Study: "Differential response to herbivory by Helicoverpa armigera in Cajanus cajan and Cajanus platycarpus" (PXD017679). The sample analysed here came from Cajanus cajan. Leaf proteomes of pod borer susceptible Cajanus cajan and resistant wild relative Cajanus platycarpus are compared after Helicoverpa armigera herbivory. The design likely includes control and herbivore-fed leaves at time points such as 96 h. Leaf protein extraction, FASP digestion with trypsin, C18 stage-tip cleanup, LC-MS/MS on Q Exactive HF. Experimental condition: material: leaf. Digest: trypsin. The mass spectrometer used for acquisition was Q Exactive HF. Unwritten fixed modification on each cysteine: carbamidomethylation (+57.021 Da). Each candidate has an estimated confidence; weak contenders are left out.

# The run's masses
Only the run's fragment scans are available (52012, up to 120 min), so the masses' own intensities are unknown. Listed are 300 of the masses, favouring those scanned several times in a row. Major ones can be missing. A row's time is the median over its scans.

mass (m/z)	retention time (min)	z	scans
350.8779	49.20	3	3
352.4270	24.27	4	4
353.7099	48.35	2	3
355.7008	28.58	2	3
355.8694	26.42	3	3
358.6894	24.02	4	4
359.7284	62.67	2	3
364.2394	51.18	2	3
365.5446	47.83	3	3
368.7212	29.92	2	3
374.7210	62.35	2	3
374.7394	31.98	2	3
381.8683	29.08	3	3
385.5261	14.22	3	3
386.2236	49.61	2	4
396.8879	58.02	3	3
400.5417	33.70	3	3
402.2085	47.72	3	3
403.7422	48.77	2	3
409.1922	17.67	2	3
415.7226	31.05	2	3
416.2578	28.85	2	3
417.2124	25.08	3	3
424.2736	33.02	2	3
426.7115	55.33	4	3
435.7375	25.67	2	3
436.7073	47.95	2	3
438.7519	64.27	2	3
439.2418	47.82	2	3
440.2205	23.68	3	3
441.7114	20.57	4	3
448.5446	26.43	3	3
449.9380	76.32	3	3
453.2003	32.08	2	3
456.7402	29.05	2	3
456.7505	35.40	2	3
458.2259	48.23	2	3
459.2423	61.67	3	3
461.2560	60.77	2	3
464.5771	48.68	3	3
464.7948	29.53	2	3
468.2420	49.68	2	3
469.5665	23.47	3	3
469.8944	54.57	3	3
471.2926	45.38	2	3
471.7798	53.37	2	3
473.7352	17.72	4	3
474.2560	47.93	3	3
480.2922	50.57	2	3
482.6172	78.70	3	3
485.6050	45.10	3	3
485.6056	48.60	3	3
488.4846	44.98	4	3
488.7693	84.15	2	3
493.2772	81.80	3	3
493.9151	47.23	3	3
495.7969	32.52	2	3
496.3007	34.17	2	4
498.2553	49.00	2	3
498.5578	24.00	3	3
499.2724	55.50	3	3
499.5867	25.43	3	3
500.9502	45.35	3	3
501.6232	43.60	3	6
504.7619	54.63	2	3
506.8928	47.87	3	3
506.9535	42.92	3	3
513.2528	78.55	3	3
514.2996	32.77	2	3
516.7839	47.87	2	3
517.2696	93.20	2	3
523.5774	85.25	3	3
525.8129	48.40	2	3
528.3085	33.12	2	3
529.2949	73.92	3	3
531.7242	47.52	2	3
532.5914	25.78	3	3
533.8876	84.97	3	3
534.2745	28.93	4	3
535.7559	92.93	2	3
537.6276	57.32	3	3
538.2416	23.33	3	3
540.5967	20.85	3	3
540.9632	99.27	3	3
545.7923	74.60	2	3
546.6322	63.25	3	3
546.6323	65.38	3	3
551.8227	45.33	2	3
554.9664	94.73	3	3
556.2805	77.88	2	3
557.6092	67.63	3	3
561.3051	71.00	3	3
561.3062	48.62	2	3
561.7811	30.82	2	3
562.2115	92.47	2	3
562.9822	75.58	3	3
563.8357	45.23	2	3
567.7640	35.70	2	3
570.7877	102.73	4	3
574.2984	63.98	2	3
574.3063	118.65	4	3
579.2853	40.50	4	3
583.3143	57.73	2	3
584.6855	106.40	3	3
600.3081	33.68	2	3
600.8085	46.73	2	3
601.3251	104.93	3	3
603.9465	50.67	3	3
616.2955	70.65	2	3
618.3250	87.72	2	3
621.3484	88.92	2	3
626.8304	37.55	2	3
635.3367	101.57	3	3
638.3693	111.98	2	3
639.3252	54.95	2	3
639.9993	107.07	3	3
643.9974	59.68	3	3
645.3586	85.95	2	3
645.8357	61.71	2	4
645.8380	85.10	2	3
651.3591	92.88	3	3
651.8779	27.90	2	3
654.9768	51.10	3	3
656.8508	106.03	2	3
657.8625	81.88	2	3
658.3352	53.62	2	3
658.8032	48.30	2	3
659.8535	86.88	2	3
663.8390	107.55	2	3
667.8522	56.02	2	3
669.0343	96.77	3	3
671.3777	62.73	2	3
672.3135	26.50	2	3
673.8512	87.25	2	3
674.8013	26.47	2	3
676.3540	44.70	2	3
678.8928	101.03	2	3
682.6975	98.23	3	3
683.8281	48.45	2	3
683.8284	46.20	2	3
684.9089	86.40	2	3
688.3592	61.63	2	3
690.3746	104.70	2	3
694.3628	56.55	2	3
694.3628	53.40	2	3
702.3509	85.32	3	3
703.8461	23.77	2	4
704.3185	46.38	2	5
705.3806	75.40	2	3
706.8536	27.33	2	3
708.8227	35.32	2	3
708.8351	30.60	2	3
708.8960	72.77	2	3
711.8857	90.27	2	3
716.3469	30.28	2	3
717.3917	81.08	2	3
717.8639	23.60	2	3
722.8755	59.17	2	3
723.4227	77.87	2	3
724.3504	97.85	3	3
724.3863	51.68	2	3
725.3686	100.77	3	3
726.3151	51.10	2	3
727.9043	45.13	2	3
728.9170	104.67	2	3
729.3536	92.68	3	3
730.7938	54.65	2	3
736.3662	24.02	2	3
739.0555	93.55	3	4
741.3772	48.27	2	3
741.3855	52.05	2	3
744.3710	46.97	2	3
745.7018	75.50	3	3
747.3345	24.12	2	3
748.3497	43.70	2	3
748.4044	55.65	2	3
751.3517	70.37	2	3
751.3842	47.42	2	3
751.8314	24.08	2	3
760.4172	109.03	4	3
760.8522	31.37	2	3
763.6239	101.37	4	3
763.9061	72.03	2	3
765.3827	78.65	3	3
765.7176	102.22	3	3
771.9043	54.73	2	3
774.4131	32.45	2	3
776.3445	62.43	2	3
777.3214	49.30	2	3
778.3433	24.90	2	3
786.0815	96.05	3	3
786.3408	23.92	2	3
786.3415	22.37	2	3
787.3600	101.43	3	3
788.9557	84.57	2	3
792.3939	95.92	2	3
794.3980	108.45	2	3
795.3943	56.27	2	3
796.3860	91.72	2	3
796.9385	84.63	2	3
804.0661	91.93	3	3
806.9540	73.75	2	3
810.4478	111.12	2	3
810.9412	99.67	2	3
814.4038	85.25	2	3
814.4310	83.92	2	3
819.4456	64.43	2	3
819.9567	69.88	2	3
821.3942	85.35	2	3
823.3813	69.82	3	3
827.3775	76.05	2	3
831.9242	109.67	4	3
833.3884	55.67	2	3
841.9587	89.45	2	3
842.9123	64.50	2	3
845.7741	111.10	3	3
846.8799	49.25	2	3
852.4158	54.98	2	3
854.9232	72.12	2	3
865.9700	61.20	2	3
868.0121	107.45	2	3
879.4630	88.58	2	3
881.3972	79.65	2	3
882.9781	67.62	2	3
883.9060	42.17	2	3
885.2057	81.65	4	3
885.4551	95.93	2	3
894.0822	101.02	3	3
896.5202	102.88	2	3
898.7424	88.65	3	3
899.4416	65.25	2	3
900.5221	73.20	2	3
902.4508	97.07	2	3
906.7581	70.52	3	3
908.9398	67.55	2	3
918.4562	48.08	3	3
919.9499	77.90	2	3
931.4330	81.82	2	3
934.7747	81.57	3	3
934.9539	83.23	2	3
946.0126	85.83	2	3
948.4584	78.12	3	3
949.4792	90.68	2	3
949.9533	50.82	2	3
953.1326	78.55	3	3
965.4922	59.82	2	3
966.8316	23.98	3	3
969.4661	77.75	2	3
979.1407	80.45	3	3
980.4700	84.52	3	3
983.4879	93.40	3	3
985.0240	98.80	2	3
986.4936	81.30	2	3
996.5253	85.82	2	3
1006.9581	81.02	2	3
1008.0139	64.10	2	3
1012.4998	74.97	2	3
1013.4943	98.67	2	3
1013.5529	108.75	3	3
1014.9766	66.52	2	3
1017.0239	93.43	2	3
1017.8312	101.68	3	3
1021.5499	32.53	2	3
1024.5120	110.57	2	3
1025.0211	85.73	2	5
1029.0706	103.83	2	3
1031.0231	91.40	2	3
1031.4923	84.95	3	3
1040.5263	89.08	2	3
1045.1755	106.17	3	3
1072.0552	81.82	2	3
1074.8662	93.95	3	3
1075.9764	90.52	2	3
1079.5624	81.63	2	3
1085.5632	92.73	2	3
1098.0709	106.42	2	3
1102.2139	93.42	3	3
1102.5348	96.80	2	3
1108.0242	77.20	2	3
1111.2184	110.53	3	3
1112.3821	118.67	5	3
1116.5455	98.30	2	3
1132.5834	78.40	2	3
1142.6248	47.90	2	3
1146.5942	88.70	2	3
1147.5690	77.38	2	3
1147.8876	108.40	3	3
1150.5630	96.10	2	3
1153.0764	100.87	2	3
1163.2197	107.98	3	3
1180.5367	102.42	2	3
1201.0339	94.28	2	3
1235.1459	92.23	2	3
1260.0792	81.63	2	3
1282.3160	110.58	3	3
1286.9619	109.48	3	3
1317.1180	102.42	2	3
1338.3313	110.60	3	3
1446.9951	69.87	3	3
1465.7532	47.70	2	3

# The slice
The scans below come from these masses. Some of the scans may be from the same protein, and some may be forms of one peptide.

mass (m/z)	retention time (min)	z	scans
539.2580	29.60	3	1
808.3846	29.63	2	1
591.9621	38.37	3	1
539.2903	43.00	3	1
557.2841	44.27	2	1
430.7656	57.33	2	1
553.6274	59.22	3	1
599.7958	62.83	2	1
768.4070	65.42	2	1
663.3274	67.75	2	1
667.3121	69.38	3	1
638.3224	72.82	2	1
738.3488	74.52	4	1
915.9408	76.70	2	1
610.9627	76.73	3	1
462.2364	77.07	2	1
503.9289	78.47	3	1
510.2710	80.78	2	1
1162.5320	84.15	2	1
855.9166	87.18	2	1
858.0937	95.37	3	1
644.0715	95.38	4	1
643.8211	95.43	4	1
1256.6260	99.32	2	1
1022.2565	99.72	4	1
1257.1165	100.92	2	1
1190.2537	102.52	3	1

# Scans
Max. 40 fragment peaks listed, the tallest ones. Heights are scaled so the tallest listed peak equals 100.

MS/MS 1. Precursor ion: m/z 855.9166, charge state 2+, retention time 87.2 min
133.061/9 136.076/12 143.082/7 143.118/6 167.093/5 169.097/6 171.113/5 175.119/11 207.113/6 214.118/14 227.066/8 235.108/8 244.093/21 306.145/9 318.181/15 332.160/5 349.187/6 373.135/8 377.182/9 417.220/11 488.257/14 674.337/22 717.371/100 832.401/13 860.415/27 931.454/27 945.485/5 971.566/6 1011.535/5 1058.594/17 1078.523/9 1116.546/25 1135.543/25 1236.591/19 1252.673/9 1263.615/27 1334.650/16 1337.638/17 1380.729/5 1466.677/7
Suggested sequence: AAAYAFGNIDPSNIMR
Reliability: 0.99
Ions assigned: imm Y at 136.076; b2+ at 143.082; y1+ at 175.119; int. AY-CO at 207.113; b3+ at 214.118; int. AY at 235.108; int. AAY at 306.145; a4+ at 349.187; b4+ at 377.182; y6+ at 717.371; y7+ at 832.401; y8+ at 945.485; y10+ at 1116.546; y11+ at 1263.615; y12+ at 1334.650

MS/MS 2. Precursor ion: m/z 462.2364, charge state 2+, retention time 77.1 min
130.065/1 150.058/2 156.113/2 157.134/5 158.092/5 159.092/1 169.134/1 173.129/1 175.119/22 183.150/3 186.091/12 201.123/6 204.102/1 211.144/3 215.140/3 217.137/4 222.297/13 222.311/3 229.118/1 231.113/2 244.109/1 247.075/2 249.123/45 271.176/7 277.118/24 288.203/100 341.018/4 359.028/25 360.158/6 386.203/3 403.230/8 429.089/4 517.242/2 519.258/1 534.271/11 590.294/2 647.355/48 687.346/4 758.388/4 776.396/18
Suggested sequence: FELMDIR
Reliability: 0.99
Ions assigned: y1-NH3+ at 158.092; y1+ at 175.119; int. DI-CO at 201.123; int. DI at 229.118; int. MD at 247.075; a2+ at 249.123; y2-NH3+ at 271.176; b2+ at 277.118; y2+ at 288.203; int. LMD at 360.158; y3-NH3+ at 386.203; y3+ at 403.230; y4-NH3+ at 517.242; y4+ at 534.271; y5+ at 647.355; y6-H2O+ at 758.388; y6+ at 776.396

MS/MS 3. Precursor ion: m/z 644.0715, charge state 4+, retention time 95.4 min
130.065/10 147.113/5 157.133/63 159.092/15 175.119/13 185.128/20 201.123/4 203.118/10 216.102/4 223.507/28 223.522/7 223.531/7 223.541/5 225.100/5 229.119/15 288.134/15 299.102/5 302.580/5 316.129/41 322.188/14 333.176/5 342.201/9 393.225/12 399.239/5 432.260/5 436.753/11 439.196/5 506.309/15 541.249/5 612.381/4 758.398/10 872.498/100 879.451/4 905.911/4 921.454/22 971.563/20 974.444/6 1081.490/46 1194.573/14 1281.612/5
Suggested sequence: AILDLVHSVDNNSLCYDHLAFR selected as M+1
Reliability: 0.99
Ions assigned: a2+ at 157.133; y1+ at 175.119; b2+ at 185.128; int. SL at 201.123; int. HS at 225.100; int. LD at 229.119; y2+ at 322.188; int. ILD at 342.201; y3+ at 393.225; int. HSVD at 439.196; y4+ at 506.309; y8++ at 541.249; y6+ at 758.398; y15++ at 905.911; y7+ at 921.454; y16++ at 974.444; y8+ at 1081.490; y9+ at 1194.573; y10+ at 1281.612

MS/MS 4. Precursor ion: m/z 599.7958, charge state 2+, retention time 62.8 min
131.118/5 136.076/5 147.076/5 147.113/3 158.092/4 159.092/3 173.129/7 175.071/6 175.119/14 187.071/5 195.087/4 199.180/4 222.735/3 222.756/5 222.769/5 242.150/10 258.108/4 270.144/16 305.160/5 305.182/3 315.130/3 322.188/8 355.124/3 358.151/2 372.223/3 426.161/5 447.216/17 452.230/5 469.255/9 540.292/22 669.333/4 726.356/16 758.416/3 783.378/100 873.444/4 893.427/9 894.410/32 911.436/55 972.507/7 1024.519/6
Suggested sequence: SSIQGGEAFFR
Reliability: 0.99
Ions assigned: a2+ at 147.076; y1-NH3+ at 158.092; b2+ at 175.071; y1+ at 175.119; int. GE at 187.071; int. IQ at 242.150; int. GEA at 258.108; b3-H2O+ at 270.144; y2-NH3+ at 305.160; int. GGEA at 315.130; y2+ at 322.188; y8-H2O++ at 447.216; y3-NH3+ at 452.230; y3+ at 469.255; y4+ at 540.292; y5+ at 669.333; y6+ at 726.356; y7+ at 783.378; y8-H2O+ at 893.427; y8-NH3+ at 894.410; y8+ at 911.436; y9+ at 1024.519

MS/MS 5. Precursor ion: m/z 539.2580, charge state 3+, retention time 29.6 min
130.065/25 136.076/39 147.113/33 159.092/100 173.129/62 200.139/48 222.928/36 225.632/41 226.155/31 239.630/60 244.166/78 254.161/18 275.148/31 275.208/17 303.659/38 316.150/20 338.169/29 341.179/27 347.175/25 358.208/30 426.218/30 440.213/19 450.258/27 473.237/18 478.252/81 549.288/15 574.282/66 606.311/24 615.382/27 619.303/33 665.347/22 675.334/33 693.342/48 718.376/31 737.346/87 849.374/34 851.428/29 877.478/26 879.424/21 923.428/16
Suggested sequence: RPSHAGSWYTDNPK
Reliability: 0.99
Ions assigned: imm Y at 136.076; y1+ at 147.113; imm W at 159.092; y2-H2O+ at 226.155; b4++ at 239.630; y2+ at 244.166; b2+ at 254.161; b5++ at 275.148; b6++ at 303.659; b7-H2O++ at 338.169; y3-NH3+ at 341.179; b7++ at 347.175; y3+ at 358.208; b8++ at 440.213; a4+ at 450.258; y4+ at 473.237; b4+ at 478.252; b5+ at 549.288; y5+ at 574.282; b6+ at 606.311; a7+ at 665.347; b7-H2O+ at 675.334; b7+ at 693.342; y6+ at 737.346; a8+ at 851.428; b8+ at 879.424; y7+ at 923.428

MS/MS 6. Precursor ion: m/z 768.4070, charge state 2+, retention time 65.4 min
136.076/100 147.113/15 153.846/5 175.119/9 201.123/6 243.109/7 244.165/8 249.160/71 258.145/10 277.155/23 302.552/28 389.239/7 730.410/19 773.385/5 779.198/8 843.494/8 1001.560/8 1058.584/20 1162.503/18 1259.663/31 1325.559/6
Suggested sequence: YLSNGGTLNQVLEK
Reliability: 0.99
Ions assigned: imm Y at 136.076; y1+ at 147.113; int. LS at 201.123; int. NQ at 243.109; a2+ at 249.160; y2-H2O+ at 258.145; b2+ at 277.155; y3+ at 389.239; y6+ at 730.410; y7+ at 843.494; y9+ at 1001.560; y10+ at 1058.584; y12+ at 1259.663

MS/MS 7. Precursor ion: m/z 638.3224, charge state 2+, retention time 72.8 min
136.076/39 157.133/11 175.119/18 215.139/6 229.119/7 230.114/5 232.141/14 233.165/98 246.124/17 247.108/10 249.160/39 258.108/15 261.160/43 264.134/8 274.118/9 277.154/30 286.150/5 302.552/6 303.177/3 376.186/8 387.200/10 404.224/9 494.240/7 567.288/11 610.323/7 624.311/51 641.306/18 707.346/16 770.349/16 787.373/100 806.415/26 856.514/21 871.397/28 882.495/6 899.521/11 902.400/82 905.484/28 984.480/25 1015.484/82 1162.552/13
Suggested sequence: LFLDYGYTQR
Reliability: 0.99
Ions assigned: imm Y at 136.076; y1+ at 175.119; int. LD at 229.119; int. TQ at 230.114; a2+ at 233.165; b2+ at 261.160; y2-NH3+ at 286.150; y2+ at 303.177; int. FLD at 376.186; y3-NH3+ at 387.200; y3+ at 404.224; y4+ at 567.288; y5+ at 624.311; y6-NH3+ at 770.349; y6+ at 787.373; y7+ at 902.400; y8+ at 1015.484; y9+ at 1162.552
Probably co-isolated: QYLTEFMSTR, 2+, precursor 638.31. Ions: y4+ at 494.240; y5+ at 641.306; y7+ at 871.397; y8+ at 984.480

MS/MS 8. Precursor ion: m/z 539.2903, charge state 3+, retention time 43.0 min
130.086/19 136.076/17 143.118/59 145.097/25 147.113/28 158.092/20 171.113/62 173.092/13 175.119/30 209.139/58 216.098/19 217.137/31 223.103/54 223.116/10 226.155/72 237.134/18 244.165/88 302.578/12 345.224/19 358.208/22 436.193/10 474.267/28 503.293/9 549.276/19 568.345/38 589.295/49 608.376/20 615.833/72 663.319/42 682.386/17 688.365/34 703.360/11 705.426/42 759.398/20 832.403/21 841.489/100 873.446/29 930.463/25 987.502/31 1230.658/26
Suggested sequence: VASQPGSGHLNPLNPK
Reliability: 0.90
Ions assigned: y1-NH3+ at 130.086; a2+ at 143.118; y1+ at 147.113; b2+ at 171.113; y2-H2O+ at 226.155; y2+ at 244.165; y3+ at 358.208; int. PGSGH at 436.193; int. PGSGHL at 549.276; y5+ at 568.345; y12++ at 615.833; y6+ at 682.386; y12+ at 1230.658

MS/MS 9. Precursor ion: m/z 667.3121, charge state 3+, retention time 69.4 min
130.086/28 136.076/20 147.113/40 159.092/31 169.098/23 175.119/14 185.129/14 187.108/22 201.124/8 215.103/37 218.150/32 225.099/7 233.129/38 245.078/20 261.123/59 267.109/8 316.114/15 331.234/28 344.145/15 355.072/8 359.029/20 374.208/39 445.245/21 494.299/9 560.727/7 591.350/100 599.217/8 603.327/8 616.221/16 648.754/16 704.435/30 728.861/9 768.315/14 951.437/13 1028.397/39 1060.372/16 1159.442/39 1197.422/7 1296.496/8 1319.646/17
Suggested sequence: VDEAEHSMEMHLPYLAK
Reliability: 0.98
Ions assigned: y1-NH3+ at 130.086; imm Y at 136.076; y1+ at 147.113; int. LA at 185.129; a2+ at 187.108; y2-NH3+ at 201.124; b2+ at 215.103; y2+ at 218.150; int. HS at 225.099; int. PY-CO at 233.129; int. DE at 245.078; int. PY at 261.123; int. EH at 267.109; int. DEA at 316.114; y3+ at 331.234; b3+ at 344.145; int. LPY at 374.208; int. PYLA at 445.245; y4+ at 494.299; y5+ at 591.350; b11++ at 648.754; y6+ at 704.435; y12++ at 728.861; b7+ at 768.315; b9+ at 1028.397; b10+ at 1159.442; b11+ at 1296.496; y11+ at 1319.646

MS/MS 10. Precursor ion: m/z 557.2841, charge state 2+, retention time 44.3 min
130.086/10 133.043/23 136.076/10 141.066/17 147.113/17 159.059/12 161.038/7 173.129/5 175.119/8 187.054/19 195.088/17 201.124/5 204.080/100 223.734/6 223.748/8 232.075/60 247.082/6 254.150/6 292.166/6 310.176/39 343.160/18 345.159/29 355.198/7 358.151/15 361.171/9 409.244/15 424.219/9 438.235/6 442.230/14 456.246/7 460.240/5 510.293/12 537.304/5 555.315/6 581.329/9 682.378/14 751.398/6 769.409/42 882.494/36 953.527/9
Suggested sequence: CALSTATVYK
Reliability: 0.99
Ions assigned: y1-NH3+ at 130.086; a1+ at 133.043; imm Y at 136.076; y1+ at 147.113; int. LS-CO at 173.129; int. LS at 201.124; a2+ at 204.080; b2+ at 232.075; y2-H2O+ at 292.166; y2+ at 310.176; b3+ at 345.159; int. STAT at 361.171; y3+ at 409.244; y4+ at 510.293; y5+ at 581.329; y6+ at 682.378; y7-H2O+ at 751.398; y7+ at 769.409; y8+ at 882.494; y9+ at 953.527

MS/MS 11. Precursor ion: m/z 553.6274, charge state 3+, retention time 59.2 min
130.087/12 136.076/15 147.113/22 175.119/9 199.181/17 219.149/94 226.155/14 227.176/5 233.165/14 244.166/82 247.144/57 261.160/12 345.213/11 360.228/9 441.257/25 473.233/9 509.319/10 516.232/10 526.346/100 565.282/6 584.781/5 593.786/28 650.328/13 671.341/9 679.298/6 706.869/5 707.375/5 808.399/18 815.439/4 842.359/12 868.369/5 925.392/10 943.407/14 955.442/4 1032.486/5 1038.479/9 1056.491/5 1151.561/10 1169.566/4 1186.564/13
Suggested sequence: VFLLGPSHHYYTPK
Reliability: 0.99
Ions assigned: y1-NH3+ at 130.087; imm Y at 136.076; y1+ at 147.113; int. LL-CO at 199.181; a2+ at 219.149; y2-H2O+ at 226.155; int. LL at 227.176; int. FL-CO at 233.165; y2+ at 244.166; b2+ at 247.144; int. FL at 261.160; y3+ at 345.213; b3+ at 360.228; y7++ at 473.233; y10-H2O++ at 584.781; y10++ at 593.786; y11++ at 650.328; y5+ at 671.341; y12++ at 706.869; y12++ iso1 at 707.375; y6+ at 808.399; y8+ at 1032.486; y10+ at 1186.564

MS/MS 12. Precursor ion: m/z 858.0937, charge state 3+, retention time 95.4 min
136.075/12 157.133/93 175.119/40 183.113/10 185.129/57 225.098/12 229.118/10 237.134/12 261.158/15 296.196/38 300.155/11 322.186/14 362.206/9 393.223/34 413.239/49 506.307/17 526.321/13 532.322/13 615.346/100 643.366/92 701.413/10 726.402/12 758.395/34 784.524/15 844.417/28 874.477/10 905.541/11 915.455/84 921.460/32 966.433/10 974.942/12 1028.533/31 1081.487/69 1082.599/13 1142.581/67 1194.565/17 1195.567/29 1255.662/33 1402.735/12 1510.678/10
Suggested sequence: AILDLVHSVDNNSLCYDHLAFR
Reliability: 0.99
Ions assigned: imm Y at 136.075; a2+ at 157.133; y1+ at 175.119; b2+ at 185.129; int. HS at 225.098; int. LD at 229.118; int. VH at 237.134; y2+ at 322.186; y3+ at 393.223; b4+ at 413.239; y4+ at 506.307; b5+ at 526.321; y5+ at 643.366; y6+ at 758.395; y7+ at 921.460; y8+ at 1081.487; y9+ at 1194.565
Probably co-isolated: VTLFLNLANDPTIER, 2+, precursor 858.47. Ions: y5+ at 615.346; y7+ at 844.417; y8+ at 915.455; y9+ at 1028.533; y10+ at 1142.581; y11+ at 1255.662; y12+ at 1402.735

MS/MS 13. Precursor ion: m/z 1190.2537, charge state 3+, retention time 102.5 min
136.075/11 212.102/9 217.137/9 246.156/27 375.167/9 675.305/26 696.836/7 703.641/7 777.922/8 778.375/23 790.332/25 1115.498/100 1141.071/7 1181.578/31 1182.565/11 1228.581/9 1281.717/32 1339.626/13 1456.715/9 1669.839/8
Suggested sequence: VILGTHTSENEPNYLMLAQVQLPLDDAENDAR selected as M+2
Reliability: 0.90
Ions assigned: imm Y at 136.075; int. PN at 212.102; y2+ at 246.156; int. PNY at 375.167; y6+ at 675.305; b13++ at 696.836; b14++ at 778.375; y7+ at 790.332; y10+ at 1115.498; b11+ at 1181.578; y11+ at 1228.581

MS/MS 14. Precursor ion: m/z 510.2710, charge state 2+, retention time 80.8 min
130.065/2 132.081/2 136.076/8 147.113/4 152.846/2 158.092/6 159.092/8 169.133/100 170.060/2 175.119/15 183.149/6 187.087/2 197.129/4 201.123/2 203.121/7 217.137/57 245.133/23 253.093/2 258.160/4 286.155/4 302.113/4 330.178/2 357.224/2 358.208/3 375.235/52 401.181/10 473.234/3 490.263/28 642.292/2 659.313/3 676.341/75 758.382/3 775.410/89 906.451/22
Suggested sequence: LMVWDLSR
Reliability: 0.99
Ions assigned: y1-NH3+ at 158.092; imm W at 159.092; y1+ at 175.119; int. LS at 201.123; a2+ at 217.137; b2+ at 245.133; int. VW-CO at 258.160; int. VW at 286.155; int. WD at 302.113; y3-H2O+ at 357.224; y3-NH3+ at 358.208; y3+ at 375.235; int. VWD at 401.181; y4-NH3+ at 473.234; y4+ at 490.263; y5-NH3+ at 659.313; y5+ at 676.341; y6+ at 775.410; y7+ at 906.451

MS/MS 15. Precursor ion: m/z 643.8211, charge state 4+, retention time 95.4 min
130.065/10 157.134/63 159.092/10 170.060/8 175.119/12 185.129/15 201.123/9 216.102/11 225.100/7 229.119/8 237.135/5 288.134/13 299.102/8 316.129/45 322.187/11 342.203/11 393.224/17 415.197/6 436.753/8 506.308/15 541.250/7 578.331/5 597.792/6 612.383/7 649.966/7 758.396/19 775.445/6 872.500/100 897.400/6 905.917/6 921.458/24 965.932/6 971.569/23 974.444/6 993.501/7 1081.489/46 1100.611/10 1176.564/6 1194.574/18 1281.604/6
Same neutral mass as scan 12, in a different charge state and at about the same time. Shared peaks include scan 12's y1+, y2+, y3+, y4+, y6+, y7+, y8+ and y9+.
Suggested sequence: AILDLVHSVDNNSLCYDHLAFR
Reliability: 0.99
Ions assigned: a2+ at 157.134; y1+ at 175.119; b2+ at 185.129; int. SL at 201.123; int. HS at 225.100; int. LD at 229.119; int. VH at 237.135; y2+ at 322.187; int. ILD at 342.203; y3+ at 393.224; y4+ at 506.308; y8++ at 541.250; y9++ at 597.792; y16+++ at 649.966; y6+ at 758.396; y15-NH3++ at 897.400; y15++ at 905.917; y7+ at 921.458; y16-NH3++ at 965.932; y16++ at 974.444; y8+ at 1081.489; y9-H2O+ at 1176.564; y9+ at 1194.574; y10+ at 1281.604
Probably co-isolated: WEVPYNLLPR, 2+, precursor 643.85. Ions: b2+ at 316.129; b3+ at 415.197; y5+ at 612.383; y6+ at 775.445; y7+ at 872.500; y8+ at 971.569; y9+ at 1100.611

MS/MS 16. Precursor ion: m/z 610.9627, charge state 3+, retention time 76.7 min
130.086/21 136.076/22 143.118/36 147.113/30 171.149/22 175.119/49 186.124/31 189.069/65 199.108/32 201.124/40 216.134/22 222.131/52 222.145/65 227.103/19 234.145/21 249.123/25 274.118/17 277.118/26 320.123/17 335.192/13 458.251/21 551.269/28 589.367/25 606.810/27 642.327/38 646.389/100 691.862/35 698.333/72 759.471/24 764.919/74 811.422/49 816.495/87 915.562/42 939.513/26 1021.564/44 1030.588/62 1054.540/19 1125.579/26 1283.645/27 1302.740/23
Suggested sequence: DGFEVASADKIFESTSK
Reliability: 0.99
Ions assigned: y1-NH3+ at 130.086; y1+ at 147.113; y2-H2O+ at 216.134; y2+ at 234.145; b3+ at 320.123; y3+ at 335.192; y5+ at 551.269; y11++ at 606.810; y12++ at 642.327; y13++ at 691.862; y6+ at 698.333; y7+ at 811.422; y8+ at 939.513; y9+ at 1054.540; y10+ at 1125.579; y12+ at 1283.645

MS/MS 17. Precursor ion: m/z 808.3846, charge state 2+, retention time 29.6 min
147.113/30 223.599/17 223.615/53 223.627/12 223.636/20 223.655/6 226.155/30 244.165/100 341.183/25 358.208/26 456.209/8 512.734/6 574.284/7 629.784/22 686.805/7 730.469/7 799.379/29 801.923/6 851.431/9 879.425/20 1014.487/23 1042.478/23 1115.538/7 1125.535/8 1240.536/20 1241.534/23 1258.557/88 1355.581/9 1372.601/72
Same neutral mass as scan 5, at another charge and at about the same time. Recurring here: scan 5's b8+, y1+, y2+, y3+ and y5+.
Suggested sequence: RPSHAGSWYTDNPK
Reliability: 0.90
Ions assigned: y1+ at 147.113; y2-H2O+ at 226.155; y2+ at 244.165; y3-NH3+ at 341.183; y3+ at 358.208; y4-NH3+ at 456.209; y5+ at 574.284; b11++ at 629.784; b12++ at 686.805; precursor-H2O++ at 799.379; a8+ at 851.431; b8+ at 879.425; a9+ at 1014.487; b9+ at 1042.478; b11-NH3+ at 1241.534; b11+ at 1258.557; b12-NH3+ at 1355.581; b12+ at 1372.601

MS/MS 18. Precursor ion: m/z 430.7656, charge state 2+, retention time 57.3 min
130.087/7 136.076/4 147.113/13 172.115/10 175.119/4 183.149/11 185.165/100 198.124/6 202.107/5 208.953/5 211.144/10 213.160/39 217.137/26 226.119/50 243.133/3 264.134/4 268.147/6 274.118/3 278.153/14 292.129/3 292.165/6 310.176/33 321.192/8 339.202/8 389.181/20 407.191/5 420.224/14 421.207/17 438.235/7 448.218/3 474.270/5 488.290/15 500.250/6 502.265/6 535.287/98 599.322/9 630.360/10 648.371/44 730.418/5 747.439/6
Suggested sequence: LVLPQYK
Reliability: 0.98
Ions assigned: y1-NH3+ at 130.087; imm Y at 136.076; y1+ at 147.113; int. LP-CO at 183.149; a2+ at 185.165; int. PQ-CO at 198.124; int. LP at 211.144; b2+ at 213.160; int. PQ at 226.119; int. QY-CO at 264.134; y4++ at 268.147; int. QY at 292.129; y2-H2O+ at 292.165; y2+ at 310.176; int. LPQ at 339.202; int. PQY at 389.181; y3-H2O+ at 420.224; y3-NH3+ at 421.207; y3+ at 438.235; int. LPQY at 502.265; y4+ at 535.287; y5+ at 648.371; y6-NH3+ at 730.418; y6+ at 747.439

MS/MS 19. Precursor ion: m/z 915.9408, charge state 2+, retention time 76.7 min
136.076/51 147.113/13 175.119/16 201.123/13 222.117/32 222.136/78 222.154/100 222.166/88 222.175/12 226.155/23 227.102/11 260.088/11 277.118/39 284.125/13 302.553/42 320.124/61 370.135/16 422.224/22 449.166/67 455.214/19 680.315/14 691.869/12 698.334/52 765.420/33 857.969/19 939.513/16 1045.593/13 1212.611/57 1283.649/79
The same neutral mass as scan 16, in a different charge state and at about the same time. Recurring here: scan 16's b3+, y1+, y6+, y8+ and y12+.
Suggested sequence: DGFEVASADKIFESTSK
Reliability: 0.99
Ions assigned: y1+ at 147.113; b3+ at 320.124; y4+ at 422.224; b4+ at 449.166; y6+ at 698.334; y8+ at 939.513; y11+ at 1212.611; y12+ at 1283.649

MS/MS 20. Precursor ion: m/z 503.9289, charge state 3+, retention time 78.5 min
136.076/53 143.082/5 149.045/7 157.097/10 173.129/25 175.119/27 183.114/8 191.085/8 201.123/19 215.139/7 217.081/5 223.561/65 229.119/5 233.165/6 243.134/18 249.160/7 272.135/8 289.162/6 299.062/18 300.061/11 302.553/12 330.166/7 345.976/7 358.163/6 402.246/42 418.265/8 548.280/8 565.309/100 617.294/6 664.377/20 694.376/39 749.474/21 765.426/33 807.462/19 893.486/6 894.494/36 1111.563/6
Suggested sequence: GVLESMQTVYLNR
Reliability: 0.99
Ions assigned: imm Y at 136.076; b2+ at 157.097; int. TV-CO at 173.129; y1+ at 175.119; int. TV-H2O at 183.114; int. TV at 201.123; int. LE-CO at 215.139; int. ES at 217.081; int. LE at 243.134; y2-NH3+ at 272.135; y2+ at 289.162; int. LES at 330.166; y3+ at 402.246; y4-NH3+ at 548.280; y4+ at 565.309; b6+ at 617.294; y5+ at 664.377; y6+ at 765.426; y7+ at 893.486; y9+ at 1111.563

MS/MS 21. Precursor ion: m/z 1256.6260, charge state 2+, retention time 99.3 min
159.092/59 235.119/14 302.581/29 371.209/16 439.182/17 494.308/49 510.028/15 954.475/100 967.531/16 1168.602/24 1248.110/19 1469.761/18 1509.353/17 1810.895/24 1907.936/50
Suggested sequence: ALWFSPPEDSLTSNGSGINGPLPR
Reliability: 0.90
Ions assigned: imm W at 159.092; b3+ at 371.209; int. PPED at 439.182; y19++ at 954.475; y10+ at 967.531; y12+ at 1168.602; precursor-NH3++ at 1248.110; y15+ at 1469.761; y18+ at 1810.895; y19+ at 1907.936

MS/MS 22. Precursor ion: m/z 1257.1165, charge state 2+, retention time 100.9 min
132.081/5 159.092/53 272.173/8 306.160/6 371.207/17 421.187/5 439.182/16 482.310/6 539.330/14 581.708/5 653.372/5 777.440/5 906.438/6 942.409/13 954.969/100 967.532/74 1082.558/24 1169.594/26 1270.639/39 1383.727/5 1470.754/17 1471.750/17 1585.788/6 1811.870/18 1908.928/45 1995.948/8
Relative to scan 21, the neutral mass is about 0.98 Da heavier. Shared peaks include scan 21's b3+ and y10+. Shifted by that mass, divided by the ion's charge: that scan's y12+ to 1169.594, y15+ to 1470.754, y18+ to 1811.870, y19+ to 1908.928, y19++ to 954.969.
Suggested sequence: ALWFSPPEDSLTSN(deam)GSGINGPLPR
Reliability: 0.99
Ions assigned: imm W at 159.092; y2+ at 272.173; b3+ at 371.207; int. WFS at 421.187; int. PPED at 439.182; y4+ at 482.310; y5+ at 539.330; y6+ at 653.372; y18++ at 906.438; y19++ at 954.969; y10+ at 967.532; y11+ at 1082.558; y12+ at 1169.594; y13+ at 1270.639; y14+ at 1383.727; y15+ at 1470.754; y15+ iso1 at 1471.750; y16+ at 1585.788; y18+ at 1811.870; y19+ at 1908.928; y20+ at 1995.948

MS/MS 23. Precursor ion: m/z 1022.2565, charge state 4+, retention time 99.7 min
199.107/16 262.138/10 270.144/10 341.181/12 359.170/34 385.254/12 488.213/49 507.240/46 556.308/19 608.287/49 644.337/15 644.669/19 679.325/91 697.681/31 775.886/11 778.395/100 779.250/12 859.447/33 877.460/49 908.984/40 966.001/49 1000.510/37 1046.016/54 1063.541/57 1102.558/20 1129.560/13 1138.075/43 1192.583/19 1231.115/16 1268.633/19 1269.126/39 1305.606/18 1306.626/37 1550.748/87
Suggested sequence: TPAASKPVQSVVAHQSEVNCLAFNPFNEWVVATGSTDK
Reliability: 0.99
Ions assigned: b2+ at 199.107; y2+ at 262.138; b3+ at 270.144; b4+ at 341.181; int. FNP at 359.170; int. PFNE at 488.213; y5+ at 507.240; b6+ at 556.308; y6+ at 608.287; b19+++ at 644.337; b19+++ iso1 at 644.669; y7+ at 679.325; b20+++ at 697.681; y8+ at 778.395; b17++ at 859.447; y9+ at 877.460; b18++ at 908.984; b19++ at 966.001; b20++ at 1046.016; y10+ at 1063.541; b21++ at 1102.558; b22-NH3++ at 1129.560; b22++ at 1138.075; y11+ at 1192.583; b24++ at 1268.633; b24++ iso1 at 1269.126; y12+ at 1306.626; y14+ at 1550.748

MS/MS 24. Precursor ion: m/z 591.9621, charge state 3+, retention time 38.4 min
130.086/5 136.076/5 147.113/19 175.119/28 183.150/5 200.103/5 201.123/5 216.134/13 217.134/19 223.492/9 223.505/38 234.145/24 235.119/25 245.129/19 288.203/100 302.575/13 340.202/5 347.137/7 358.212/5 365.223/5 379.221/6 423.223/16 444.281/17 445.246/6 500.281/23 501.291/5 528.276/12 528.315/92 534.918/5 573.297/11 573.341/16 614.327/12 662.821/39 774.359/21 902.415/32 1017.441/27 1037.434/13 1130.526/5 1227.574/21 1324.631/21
Suggested sequence: HPSKPPLDGACNPDLR
Reliability: 0.99
Ions assigned: y1+ at 175.119; int. SK at 216.134; b2+ at 235.119; y2+ at 288.203; b7++ at 379.221; int. PPLD at 423.223; y4+ at 500.281; y5+ at 614.327; y12++ at 662.821; y6+ at 774.359; y8+ at 902.415; y9+ at 1017.441; y10+ at 1130.526; y11+ at 1227.574; y12+ at 1324.631

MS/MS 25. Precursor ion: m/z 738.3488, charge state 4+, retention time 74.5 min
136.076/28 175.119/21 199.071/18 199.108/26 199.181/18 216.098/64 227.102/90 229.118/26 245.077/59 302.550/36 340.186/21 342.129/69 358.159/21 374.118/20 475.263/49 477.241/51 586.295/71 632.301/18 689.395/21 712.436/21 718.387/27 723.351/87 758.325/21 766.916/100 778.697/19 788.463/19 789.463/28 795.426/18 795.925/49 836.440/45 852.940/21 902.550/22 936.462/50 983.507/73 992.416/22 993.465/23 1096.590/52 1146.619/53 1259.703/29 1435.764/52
Suggested sequence: IDEEQSPEDAEDGPPELLFIHGGHTSK selected as M+3
Reliability: 0.90
Ions assigned: b2+ at 229.118; int. PEL at 340.186; int. PED at 342.129; b3+ at 358.159; int. DEE at 374.118; y6+ at 586.295; y13++ at 718.387; y7+ at 723.351; y14++ at 766.916; y15++ at 795.426; y15++ iso1 at 795.925; y8+ at 836.440; y16++ at 852.940; y9+ at 983.507; y10+ at 1096.590; y13+ at 1435.764

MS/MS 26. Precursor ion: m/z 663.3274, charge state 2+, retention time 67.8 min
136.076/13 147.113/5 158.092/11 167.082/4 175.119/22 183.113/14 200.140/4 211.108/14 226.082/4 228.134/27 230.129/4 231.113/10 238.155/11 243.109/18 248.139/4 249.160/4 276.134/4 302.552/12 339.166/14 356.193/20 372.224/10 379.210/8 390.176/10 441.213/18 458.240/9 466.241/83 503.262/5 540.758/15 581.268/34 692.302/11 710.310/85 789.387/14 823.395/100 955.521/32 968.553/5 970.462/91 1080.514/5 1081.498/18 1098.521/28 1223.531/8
Suggested sequence: LNQFIEDSGFR
Reliability: 0.99
Ions assigned: y1-NH3+ at 158.092; y1+ at 175.119; a2+ at 200.140; b2-NH3+ at 211.108; b2+ at 228.134; int. NQ at 243.109; int. QF-CO at 248.139; int. QF at 276.134; b3-NH3+ at 339.166; b3+ at 356.193; y3+ at 379.210; int. NQF at 390.176; y4+ at 466.241; b4+ at 503.262; y9-H2O++ at 540.758; y5+ at 581.268; y6-H2O+ at 692.302; y6+ at 710.310; y7+ at 823.395; y8+ at 970.462; y9-H2O+ at 1080.514; y9-NH3+ at 1081.498; y9+ at 1098.521

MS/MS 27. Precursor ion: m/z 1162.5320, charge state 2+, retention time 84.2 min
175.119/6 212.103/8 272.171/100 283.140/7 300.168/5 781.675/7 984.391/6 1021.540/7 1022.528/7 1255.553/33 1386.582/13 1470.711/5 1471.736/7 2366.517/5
Suggested sequence: LDIPNAWQMPQGGVDEGEDPR
Reliability: 0.60
Ions assigned: y1+ at 175.119; int. PN at 212.103; y2+ at 272.171; int. PNA at 283.140; y12+ at 1255.553; y13+ at 1386.582

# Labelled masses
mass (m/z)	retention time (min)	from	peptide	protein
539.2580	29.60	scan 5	RPSHAGSWYTDNPK	Protein MEMO1 (A0A151RW55)
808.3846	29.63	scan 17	RPSHAGSWYTDNPK	Protein MEMO1 (A0A151RW55)
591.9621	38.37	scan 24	HPSKPPLDGACNPDLR	WD-40 repeat-containing protein MSI1 (A0A151S616)
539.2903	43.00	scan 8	VASQPGSGHLNPLNPK	Beta-hexosaminidase (A0A151QYX5)
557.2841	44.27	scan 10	CALSTATVYK	Protein MEMO1 (A0A151RW55)
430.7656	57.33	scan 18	LVLPQYK	2-oxoadipate dioxygenase/decarboxylase (A0A151TFJ7)
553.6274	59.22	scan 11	VFLLGPSHHYYTPK	Protein MEMO1 (A0A151RW55)
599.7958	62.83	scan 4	SSIQGGEAFFR	2-oxoadipate dioxygenase/decarboxylase (A0A151TFJ7)
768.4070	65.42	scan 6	YLSNGGTLNQVLEK	Beta-hexosaminidase (A0A151QYX5)
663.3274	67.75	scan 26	LNQFIEDSGFR	2-oxoadipate dioxygenase/decarboxylase (A0A151TFJ7)
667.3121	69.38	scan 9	VDEAEHSMEMHLPYLAK	Protein MEMO1 (A0A151RW55)
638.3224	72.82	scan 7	LFLDYGYTQR	2-oxoadipate dioxygenase/decarboxylase (A0A151TFJ7)
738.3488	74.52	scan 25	IDEEQSPEDAEDGPPELLFIHGGHTSK selected as M+3	WD-40 repeat-containing protein MSI1 (A0A151S616)
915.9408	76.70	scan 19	DGFEVASADKIFESTSK	2-oxoadipate dioxygenase/decarboxylase (A0A151TFJ7)
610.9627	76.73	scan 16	DGFEVASADKIFESTSK	2-oxoadipate dioxygenase/decarboxylase (A0A151TFJ7)
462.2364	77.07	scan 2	FELMDIR	Protein MEMO1 (A0A151RW55)
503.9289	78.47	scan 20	GVLESMQTVYLNR	2-oxoadipate dioxygenase/decarboxylase (A0A151TFJ7)
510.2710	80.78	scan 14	LMVWDLSR	WD-40 repeat-containing protein MSI1 (A0A151S616)
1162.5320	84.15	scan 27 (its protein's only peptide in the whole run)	LDIPNAWQMPQGGVDEGEDPR (uncertain)	Nudix hydrolase domain-containing protein (A0A151T0W8), if the peptide is right (rests on one peptide)
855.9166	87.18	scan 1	AAAYAFGNIDPSNIMR	Protein MEMO1 (A0A151RW55)
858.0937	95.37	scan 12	AILDLVHSVDNNSLCYDHLAFR	2-oxoadipate dioxygenase/decarboxylase (A0A151TFJ7)
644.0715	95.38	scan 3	AILDLVHSVDNNSLCYDHLAFR selected as M+1	2-oxoadipate dioxygenase/decarboxylase (A0A151TFJ7)
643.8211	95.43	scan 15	AILDLVHSVDNNSLCYDHLAFR	2-oxoadipate dioxygenase/decarboxylase (A0A151TFJ7)
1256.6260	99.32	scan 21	ALWFSPPEDSLTSNGSGINGPLPR	2-oxoadipate dioxygenase/decarboxylase (A0A151TFJ7)
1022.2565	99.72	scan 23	TPAASKPVQSVVAHQSEVNCLAFNPFNEWVVATGSTDK	WD-40 repeat-containing protein MSI1 (A0A151S616)
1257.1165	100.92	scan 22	ALWFSPPEDSLTSN(deam)GSGINGPLPR	2-oxoadipate dioxygenase/decarboxylase (A0A151TFJ7)
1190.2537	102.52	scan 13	VILGTHTSENEPNYLMLAQVQLPLDDAENDAR selected as M+2	WD-40 repeat-containing protein MSI1 (A0A151S616)

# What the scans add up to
- Scans 1, 2, 5, 9, 10, 11 and 17: 6 peptides of Protein MEMO1 (KK1_031627, A0A151RW55). These scans cover residues 7-20, 57-96 and 118-141 of its 296 residues.
- Scans 3, 4, 7, 12, 15, 16, 18, 19, 20, 21, 22 and 26: 8 peptides of 2-oxoadipate dioxygenase/decarboxylase (KK1_012090, A0A151TFJ7). These scans cover residues 66-89, 95-116, 131-140, 152-175, 267-277, 326-332 and 346-362 of its 370 residues.
- Scans 6 and 8: 2 peptides of Beta-hexosaminidase (KK1_043506, A0A151QYX5). These scans cover residues 298-313 and 355-368 of its 561 residues.
- Scans 13, 14, 23, 24 and 25: 5 peptides of WD-40 repeat-containing protein MSI1 (KK1_027956, A0A151S616). These scans cover residues 66-97, 158-173, 259-296 and 342-376 of its 423 residues.